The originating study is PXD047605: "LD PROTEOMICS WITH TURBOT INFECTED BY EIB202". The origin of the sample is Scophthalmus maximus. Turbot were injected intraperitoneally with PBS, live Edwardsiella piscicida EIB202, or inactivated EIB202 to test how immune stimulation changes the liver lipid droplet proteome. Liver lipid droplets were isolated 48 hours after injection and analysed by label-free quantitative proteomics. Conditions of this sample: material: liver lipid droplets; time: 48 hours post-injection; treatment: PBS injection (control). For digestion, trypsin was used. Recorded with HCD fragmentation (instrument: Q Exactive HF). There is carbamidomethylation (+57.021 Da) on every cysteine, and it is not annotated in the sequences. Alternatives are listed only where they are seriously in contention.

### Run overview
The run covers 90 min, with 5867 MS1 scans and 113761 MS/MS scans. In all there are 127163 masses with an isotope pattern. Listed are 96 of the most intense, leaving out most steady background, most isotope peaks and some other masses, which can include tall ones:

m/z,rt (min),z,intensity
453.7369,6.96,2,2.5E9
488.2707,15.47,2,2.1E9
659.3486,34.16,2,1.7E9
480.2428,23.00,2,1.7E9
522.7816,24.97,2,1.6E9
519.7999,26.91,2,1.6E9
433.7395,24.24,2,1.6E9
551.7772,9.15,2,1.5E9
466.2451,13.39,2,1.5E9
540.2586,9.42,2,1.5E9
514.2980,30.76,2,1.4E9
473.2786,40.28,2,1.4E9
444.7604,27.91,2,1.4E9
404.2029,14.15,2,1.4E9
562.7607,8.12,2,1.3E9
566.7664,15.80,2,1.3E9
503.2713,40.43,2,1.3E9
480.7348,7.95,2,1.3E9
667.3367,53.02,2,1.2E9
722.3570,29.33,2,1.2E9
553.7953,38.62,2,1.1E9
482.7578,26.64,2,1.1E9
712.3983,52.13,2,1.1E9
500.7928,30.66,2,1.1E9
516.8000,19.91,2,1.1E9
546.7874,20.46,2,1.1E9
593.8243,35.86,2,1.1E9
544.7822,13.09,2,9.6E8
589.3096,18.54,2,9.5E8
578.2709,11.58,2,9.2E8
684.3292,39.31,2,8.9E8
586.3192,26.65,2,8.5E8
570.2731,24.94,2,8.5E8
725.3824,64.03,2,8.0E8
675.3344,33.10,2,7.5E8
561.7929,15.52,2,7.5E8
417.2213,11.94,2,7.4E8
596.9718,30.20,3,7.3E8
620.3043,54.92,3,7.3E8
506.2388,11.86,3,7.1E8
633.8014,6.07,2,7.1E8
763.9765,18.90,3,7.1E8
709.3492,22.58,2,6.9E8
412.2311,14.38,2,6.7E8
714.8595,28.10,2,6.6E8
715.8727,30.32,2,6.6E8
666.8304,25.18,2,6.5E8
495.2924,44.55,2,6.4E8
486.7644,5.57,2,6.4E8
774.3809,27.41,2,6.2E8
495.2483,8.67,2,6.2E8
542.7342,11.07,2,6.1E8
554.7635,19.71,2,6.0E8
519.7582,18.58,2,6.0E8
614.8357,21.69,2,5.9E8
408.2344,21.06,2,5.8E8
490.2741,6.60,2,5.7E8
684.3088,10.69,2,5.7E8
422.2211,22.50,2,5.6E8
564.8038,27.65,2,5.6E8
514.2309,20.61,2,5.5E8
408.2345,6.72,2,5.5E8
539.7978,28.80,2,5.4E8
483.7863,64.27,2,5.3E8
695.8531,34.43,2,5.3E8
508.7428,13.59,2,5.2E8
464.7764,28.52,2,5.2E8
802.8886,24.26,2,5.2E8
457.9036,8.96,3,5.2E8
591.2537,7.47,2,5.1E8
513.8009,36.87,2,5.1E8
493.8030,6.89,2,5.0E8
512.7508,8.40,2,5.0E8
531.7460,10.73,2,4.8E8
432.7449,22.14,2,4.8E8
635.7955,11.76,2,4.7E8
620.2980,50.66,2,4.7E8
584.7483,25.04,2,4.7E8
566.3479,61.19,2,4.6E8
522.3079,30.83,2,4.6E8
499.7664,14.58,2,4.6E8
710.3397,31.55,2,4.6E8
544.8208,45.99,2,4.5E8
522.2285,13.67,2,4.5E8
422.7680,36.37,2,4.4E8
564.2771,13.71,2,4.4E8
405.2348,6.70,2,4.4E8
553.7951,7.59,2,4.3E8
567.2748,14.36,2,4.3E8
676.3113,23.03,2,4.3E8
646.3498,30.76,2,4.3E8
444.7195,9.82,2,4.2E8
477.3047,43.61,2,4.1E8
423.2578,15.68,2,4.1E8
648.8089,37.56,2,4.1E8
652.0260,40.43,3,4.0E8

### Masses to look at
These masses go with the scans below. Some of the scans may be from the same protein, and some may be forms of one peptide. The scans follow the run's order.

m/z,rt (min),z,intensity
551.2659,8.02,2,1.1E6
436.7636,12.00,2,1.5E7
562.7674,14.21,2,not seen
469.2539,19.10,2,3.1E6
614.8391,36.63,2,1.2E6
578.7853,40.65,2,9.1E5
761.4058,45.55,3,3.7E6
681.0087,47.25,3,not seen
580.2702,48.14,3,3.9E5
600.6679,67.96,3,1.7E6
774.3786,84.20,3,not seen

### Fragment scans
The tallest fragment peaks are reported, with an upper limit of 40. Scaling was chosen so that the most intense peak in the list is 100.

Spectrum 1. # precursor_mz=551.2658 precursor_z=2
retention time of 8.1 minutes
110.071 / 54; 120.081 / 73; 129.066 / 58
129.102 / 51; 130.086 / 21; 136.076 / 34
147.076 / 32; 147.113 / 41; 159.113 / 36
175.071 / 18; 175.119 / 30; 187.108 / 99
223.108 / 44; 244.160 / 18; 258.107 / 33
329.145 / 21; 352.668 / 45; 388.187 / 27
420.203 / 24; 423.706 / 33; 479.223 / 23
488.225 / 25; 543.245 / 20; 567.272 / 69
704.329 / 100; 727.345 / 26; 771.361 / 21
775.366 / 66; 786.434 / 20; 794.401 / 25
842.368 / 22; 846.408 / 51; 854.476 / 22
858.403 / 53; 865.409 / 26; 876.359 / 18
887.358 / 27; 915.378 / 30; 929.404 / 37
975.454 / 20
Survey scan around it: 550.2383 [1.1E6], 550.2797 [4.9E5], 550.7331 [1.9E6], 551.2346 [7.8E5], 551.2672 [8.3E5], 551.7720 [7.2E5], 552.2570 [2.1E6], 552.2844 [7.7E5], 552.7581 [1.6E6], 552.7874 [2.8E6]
Annotation: y_1 +K 147.113, y_6 771.361, y_7 +S 858.403, y_1-H2O 129.102, y_1-NH3 130.086, y_7-CH4SO 794.401, immonium Y 136.076
Top candidate: SGVSYQSVM[+15.9949]K
Chance of being right: 90%
Competing matches: none found
Source protein: Heterochromatin protein 1-binding protein 3 (HP1BP3, A0A8D2ZJL6)
Likely also present: GAEAAHFMNR [z=2] - b_2 129.066, y_1 175.119, b_3 258.107, b_4 329.145, y_3 420.203, y_4 567.272, y_5 704.329, y_6 775.366, y_7 846.408

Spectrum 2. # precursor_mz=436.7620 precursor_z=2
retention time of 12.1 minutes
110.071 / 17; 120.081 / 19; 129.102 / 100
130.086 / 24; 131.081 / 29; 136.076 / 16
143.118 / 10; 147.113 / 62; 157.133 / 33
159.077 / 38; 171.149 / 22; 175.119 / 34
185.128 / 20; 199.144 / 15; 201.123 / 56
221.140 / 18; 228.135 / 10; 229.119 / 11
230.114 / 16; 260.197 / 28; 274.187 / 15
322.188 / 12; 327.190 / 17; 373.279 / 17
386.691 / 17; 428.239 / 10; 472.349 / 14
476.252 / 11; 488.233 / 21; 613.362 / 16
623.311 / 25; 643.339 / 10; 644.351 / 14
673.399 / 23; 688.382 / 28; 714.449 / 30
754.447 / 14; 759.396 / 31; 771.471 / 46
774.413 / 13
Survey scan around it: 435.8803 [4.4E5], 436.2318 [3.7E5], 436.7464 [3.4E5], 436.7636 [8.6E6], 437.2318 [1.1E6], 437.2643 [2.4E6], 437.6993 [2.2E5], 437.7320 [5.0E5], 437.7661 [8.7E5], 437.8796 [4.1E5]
Annotation: y_1 +K 147.113, y_2 +L 260.197, y_3 +L 373.279, y_4 +V 472.349, y_6 +NQ 714.449, y_7 +G 771.471, b_2 +TG 159.077, y_1-H2O 129.102, y_1-NH3 130.086, y_7-NH3 754.447, a_2 131.081
Top candidate: TGNQVLLK
Chance of being right: 99%
Competing matches: none found
Source protein: Heterochromatin protein 1-binding protein 3 (HP1BP3, A0A8D2ZJL6)

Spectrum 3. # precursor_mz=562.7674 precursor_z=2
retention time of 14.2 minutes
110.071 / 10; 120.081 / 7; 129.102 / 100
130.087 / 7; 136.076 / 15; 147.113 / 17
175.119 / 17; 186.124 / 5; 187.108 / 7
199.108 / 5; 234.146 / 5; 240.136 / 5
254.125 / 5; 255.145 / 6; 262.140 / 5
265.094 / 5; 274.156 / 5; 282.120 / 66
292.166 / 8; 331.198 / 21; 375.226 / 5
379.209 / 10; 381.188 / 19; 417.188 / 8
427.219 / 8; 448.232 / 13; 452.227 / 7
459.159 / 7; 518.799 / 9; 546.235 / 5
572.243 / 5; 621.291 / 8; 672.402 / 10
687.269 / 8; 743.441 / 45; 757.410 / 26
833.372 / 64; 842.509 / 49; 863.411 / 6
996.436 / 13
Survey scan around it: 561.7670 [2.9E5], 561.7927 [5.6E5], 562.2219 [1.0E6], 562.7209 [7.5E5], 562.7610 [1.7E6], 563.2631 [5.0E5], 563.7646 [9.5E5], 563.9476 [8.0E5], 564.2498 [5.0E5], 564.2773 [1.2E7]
Annotation: y_1 +K 147.113, y_2 +D 262.140, y_3 +L 375.226, y_5 +MD 621.291, y_7 +PD 833.372, y_7 2+ 417.188, y_8 +Y 996.436, b_2 +KY 292.166, y_1-H2O 129.102, y_1-NH3 130.087, b_2-H2O 274.156, int(PDMD) 459.159, int(PDMDL) 572.243, int(PDMDLD) 687.269, immonium Y 136.076
Top candidate: KYPDMDLDK
Chance of being right: 99%
Competing matches: none found
Source protein: Heterochromatin protein 1-binding protein 3 (HP1BP3, A0A8D2ZJL6)

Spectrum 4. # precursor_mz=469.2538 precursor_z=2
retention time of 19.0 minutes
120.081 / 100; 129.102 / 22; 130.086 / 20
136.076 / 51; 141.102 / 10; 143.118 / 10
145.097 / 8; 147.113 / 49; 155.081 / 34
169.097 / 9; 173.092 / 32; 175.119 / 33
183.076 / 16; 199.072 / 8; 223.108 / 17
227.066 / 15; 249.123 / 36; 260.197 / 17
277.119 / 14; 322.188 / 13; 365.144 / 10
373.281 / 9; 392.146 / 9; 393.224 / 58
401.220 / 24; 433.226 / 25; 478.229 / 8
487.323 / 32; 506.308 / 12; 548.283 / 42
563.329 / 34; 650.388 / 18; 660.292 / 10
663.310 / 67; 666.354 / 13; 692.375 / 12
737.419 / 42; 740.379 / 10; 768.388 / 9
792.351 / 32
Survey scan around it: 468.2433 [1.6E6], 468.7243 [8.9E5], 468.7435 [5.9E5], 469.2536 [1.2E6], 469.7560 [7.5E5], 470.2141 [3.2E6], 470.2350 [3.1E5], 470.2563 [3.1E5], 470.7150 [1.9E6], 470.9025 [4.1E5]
Annotation: y_1 +K 147.113, y_2 +I 260.197, y_3 +L 373.281, y_4 +N 487.323, y_5 +Y 650.388, y_6 +S 737.419, y_1-H2O 129.102, y_1-NH3 130.086, b_2-H2O 183.076, b_6-H2O 660.292, a_2 173.092, int(SYN) 365.144, int(SYNL) 478.229, immonium Y 136.076
Top candidate: EASYNLIK
Chance of being right: 99%
Competing matches: none found
Source protein: Heterochromatin protein 1-binding protein 3 (HP1BP3, A0A8D2ZJL6)
Likely also present: EDEGIAFR [z=2] - y_1 175.119, y_2 322.188, y_3 393.224, y_4 506.308, y_5 563.329, y_6 692.375

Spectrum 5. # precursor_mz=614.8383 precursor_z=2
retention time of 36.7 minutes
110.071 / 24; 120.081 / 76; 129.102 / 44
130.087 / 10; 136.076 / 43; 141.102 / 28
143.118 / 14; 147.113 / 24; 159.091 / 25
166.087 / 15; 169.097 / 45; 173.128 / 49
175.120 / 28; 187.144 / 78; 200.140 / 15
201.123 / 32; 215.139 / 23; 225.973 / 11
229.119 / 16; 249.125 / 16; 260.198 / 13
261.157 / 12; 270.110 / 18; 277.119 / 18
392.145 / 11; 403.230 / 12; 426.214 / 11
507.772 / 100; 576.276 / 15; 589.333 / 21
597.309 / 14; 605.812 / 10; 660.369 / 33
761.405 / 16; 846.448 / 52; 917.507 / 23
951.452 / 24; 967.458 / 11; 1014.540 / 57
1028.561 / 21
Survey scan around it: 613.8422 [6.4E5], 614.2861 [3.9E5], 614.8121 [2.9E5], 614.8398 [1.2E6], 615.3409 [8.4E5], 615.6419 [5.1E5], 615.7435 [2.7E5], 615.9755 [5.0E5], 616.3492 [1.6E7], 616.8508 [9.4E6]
Annotation: y_1 +K 147.113, y_2 +N 261.157, y_4 +AA 403.230, y_6 +SV 589.333, y_7 +A 660.369, y_8 +W 846.448, y_10 +PA 1014.540, y_10 2+ 507.772, b_2 +TI 215.139, y_1-H2O 129.102, y_1-NH3 130.087, a_2 187.144, int(PA-CO) 141.102, int(PA) 169.097, int(PAWA) 426.214, immonium W 159.091
Top candidate: TIPAWASVAANK
Chance of being right: 98%
Competing matches: none found
Source protein: Heterochromatin protein 1-binding protein 3 (HP1BP3, A0A8D2ZJL6)

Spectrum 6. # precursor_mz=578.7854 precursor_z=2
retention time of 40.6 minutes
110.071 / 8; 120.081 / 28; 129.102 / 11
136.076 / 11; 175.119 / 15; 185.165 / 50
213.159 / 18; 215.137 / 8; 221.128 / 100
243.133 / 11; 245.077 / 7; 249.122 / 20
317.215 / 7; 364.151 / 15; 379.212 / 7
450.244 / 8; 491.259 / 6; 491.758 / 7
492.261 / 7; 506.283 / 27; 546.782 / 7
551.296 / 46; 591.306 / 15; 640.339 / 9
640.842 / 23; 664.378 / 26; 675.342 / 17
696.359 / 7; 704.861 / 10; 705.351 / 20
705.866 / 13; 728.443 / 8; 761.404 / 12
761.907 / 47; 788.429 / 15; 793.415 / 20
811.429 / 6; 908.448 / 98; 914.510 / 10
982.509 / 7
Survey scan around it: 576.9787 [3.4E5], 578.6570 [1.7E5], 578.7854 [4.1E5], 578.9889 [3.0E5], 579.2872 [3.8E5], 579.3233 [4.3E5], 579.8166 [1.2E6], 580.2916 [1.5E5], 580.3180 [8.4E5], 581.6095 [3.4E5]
Annotation: y_1 +R 175.119, y_3 +GF 379.212, y_4 +A 450.244, y_5 +T 551.296, y_6 +I 664.378, y_7 +E 793.415, y_8 +D 908.448, b_2 +TF 249.122, b_3 +D 364.151, a_2 221.128, int(IT) 215.137, int(EI) 243.133, int(DE) 245.077, immonium F 120.081
Top candidate: TFDEITAGFR
Chance of being right: 99%
Competing matches: none found
Source protein: Major facilitator superfamily (MFS) profile domain-containing protein (slc2a1b, A0A8D3CT76)

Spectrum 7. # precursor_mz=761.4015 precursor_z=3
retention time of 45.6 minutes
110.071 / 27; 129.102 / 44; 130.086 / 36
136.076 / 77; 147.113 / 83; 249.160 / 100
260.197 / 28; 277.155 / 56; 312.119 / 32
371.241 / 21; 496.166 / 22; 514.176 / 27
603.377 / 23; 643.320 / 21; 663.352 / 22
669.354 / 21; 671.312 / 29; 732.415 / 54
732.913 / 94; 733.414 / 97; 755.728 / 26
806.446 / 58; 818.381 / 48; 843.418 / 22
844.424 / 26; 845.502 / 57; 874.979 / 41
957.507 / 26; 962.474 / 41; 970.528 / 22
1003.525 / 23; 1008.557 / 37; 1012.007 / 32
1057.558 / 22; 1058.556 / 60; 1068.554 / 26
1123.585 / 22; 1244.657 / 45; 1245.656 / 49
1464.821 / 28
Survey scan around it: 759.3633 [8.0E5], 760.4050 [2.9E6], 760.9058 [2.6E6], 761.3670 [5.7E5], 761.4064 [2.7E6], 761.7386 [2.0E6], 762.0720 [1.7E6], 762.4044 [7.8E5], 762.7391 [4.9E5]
Annotation: y_1 +K 147.113, y_2 +L 260.197, y_8 970.528, y_13 1464.821, y_13 2+ 732.913, y_14 2+ +F 806.446, y_15 2+ +H 874.979, y_17 2+ +EQ 1003.525, y_17 3+ 669.354, b_2 +YL 277.155, b_5 +EQH 671.312, b_6 +F 818.381, b_16 2+ 962.474, b_17 2+ +V 1012.007, b_18 2+ +L 1068.554, y_1-H2O 129.102, y_1-NH3 130.086, a_2 249.160, a_5 643.320, p-NH3 3+ 755.728, immonium H 110.071, immonium Y 136.076, y_13 2+ iso1 733.414
Top candidate: YLEQHFPGLNIENRPDVLK
Chance of being right: 90%
Competing matches: none found
Source protein: Heterochromatin protein 1-binding protein 3 (HP1BP3, A0A8D2ZJL6)

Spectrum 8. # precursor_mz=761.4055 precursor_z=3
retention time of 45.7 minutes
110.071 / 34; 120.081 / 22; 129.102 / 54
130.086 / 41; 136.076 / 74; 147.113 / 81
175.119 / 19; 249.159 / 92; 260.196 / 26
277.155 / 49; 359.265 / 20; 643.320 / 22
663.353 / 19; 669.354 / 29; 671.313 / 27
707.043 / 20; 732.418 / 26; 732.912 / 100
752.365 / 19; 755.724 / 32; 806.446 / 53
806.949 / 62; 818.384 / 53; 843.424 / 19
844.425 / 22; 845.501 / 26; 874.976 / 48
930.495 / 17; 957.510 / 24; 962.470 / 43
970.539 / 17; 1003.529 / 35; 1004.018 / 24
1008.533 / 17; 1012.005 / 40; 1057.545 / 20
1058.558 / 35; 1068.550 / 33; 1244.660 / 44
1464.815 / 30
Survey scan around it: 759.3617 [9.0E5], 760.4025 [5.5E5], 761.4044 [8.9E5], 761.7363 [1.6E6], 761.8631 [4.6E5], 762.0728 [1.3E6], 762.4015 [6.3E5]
Same precursor as scan 7 and at about the same time. Recurring here: scan 7's y_2, y_8, y_13, y_13 2+, y_14 2+, y_15 2+, y_17 2+ and y_17 3+.
Annotation: y_1 +K 147.113, y_2 +L 260.196, y_3 +V 359.265, y_8 970.539, y_13 1464.815, y_13 2+ 732.912, y_14 2+ +F 806.446, y_15 2+ +H 874.976, y_17 2+ +EQ 1003.529, y_17 3+ 669.354, y_18 3+ +L 707.043, b_2 +YL 277.155, b_5 +EQH 671.313, b_6 +F 818.384, b_16 2+ 962.470, b_17 2+ +V 1012.005, b_18 2+ +L 1068.550, y_1-H2O 129.102, y_1-NH3 130.086, y_16-NH3 2+ 930.495, a_2 249.159, a_5 643.320, p-NH3 3+ 755.724, immonium H 110.071, immonium F 120.081, immonium Y 136.076, y_14 2+ iso1 806.949
Top candidate: YLEQHFPGLNIENRPDVLK
Chance of being right: 90%
Competing matches: none found
Source protein: Heterochromatin protein 1-binding protein 3 (HP1BP3, A0A8D2ZJL6)

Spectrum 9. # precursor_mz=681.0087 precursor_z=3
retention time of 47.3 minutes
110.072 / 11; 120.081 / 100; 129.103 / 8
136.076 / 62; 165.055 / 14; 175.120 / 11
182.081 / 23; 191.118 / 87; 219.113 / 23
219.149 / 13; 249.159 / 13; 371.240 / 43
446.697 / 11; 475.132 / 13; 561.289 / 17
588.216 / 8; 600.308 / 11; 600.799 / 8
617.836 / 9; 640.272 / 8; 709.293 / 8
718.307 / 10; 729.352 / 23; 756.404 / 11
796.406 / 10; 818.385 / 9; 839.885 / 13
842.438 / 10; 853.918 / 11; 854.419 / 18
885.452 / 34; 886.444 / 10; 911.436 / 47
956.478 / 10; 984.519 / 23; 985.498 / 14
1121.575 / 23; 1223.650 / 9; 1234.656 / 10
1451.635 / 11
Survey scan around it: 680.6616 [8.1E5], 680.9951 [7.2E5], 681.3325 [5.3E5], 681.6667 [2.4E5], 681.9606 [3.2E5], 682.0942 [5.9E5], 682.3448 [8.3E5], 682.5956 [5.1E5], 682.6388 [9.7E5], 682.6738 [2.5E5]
Against scan 7, this peptide measures about 241.18 Da lighter. The peaks in common include scan 7's b_6. Moved by the same mass: that scan's y_8 to 729.352 (y_6 here), y_13 to 1223.650 (y_11 here).
Annotation: y_5 600.308, y_6 +E 729.352, y_7 +I 842.438, y_8 +N 956.478, y_11 +PGL 1223.650, b_6 818.385, a_2 249.159, immonium H 110.072, immonium F 120.081, immonium Y 136.076
Top candidate: YLEQHFPGLNIENRPDV
Chance of being right: 90%
Competing matches: none found
Source protein: Heterochromatin protein 1-binding protein 3 (HP1BP3, A0A8D2ZJL6)

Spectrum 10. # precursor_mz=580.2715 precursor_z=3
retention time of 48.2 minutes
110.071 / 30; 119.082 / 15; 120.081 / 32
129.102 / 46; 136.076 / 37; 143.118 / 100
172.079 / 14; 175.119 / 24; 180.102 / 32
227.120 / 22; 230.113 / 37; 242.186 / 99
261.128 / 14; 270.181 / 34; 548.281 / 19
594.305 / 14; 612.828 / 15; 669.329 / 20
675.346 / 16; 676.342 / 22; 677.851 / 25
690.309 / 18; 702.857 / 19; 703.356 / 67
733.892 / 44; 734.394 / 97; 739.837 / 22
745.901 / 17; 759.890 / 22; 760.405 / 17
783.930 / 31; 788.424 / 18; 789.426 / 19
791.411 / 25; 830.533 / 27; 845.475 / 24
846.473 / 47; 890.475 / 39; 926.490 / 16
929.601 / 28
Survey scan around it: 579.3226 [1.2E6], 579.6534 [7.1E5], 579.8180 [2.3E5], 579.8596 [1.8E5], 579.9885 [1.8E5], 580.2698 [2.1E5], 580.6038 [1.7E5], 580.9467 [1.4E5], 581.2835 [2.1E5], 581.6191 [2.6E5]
Annotation: none made
Top candidate: none found

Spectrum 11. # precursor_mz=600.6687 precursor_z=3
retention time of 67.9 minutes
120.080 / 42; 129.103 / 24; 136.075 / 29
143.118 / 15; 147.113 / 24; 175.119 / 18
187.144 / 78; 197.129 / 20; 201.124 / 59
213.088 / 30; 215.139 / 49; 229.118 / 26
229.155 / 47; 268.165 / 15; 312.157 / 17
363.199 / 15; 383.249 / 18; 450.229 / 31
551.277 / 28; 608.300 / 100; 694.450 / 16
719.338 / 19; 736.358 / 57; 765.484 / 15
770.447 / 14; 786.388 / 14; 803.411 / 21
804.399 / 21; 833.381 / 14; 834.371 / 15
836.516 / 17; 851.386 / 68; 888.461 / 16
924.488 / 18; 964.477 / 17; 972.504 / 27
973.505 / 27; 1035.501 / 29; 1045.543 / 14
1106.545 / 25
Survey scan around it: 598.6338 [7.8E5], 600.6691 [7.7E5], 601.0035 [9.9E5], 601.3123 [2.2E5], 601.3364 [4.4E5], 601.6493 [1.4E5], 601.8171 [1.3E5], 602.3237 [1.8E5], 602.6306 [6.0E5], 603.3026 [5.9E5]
Annotation: y_1 +R 175.119, y_3 +ST 363.199, y_4 +S 450.229, y_5 +T 551.277, y_6 +G 608.300, y_7 +Q 736.358, y_8 +D 851.386, y_9 +I 964.477, y_10 +A 1035.501, y_11 +A 1106.545, b_2 +IT 215.139, b_7 694.450, b_8 +A 765.484, b_9 +A 836.516, y_7-NH3 719.338, y_8-H2O 833.381, b_2-H2O 197.129, a_2 187.144, int(ID-CO) 201.124, int(ID) 229.118, int(LGP) 268.165
Top candidate: ITLGPLVAAIDQGTSSTR
Chance of being right: 99%
Competing matches: none found
Source protein: glycerol kinase (SMAX5B_006854, A0A2U9AWK2)

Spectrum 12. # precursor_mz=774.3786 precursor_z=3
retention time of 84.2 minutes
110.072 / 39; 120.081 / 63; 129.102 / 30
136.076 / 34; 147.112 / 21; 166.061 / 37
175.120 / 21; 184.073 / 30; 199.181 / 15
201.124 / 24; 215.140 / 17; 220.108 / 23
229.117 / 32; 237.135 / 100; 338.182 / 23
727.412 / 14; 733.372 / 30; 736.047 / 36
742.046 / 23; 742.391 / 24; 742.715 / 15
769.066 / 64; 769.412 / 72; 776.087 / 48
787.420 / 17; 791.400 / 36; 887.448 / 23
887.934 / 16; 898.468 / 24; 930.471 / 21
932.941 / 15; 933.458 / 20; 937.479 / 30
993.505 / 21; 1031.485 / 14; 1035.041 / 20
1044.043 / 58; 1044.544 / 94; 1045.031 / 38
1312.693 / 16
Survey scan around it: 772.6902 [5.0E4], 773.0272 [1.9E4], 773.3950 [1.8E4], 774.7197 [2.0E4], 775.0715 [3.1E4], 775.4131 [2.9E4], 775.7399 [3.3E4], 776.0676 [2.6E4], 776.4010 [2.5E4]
Annotation: none made
Top candidate: none found

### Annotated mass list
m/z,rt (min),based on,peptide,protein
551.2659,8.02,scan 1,SGVSYQSVM[+15.9949]K,HP1BP3
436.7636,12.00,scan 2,TGNQVLLK,HP1BP3
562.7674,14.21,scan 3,KYPDMDLDK,HP1BP3
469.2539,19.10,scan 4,EASYNLIK,HP1BP3
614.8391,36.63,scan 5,TIPAWASVAANK,HP1BP3
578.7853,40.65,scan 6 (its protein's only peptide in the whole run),TFDEITAGFR,slc2a1b (rests on one peptide)
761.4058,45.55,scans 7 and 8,YLEQHFPGLNIENRPDVLK,HP1BP3
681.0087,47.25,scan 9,YLEQHFPGLNIENRPDV,HP1BP3
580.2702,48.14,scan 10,no label,-
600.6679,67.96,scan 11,ITLGPLVAAIDQGTSSTR,glycerol kinase (A0A2U9AWK2)
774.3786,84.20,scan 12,no label,-

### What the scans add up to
- Scans 1, 2, 3, 4, 5, 7, 8 and 9: 7 peptides of Heterochromatin protein 1-binding protein 3 (HP1BP3, A0A8D2ZJL6). These scans cover residues 152-163, 192-201, 206-214, 279-286, 288-306 and 335-342 of its 661 residues.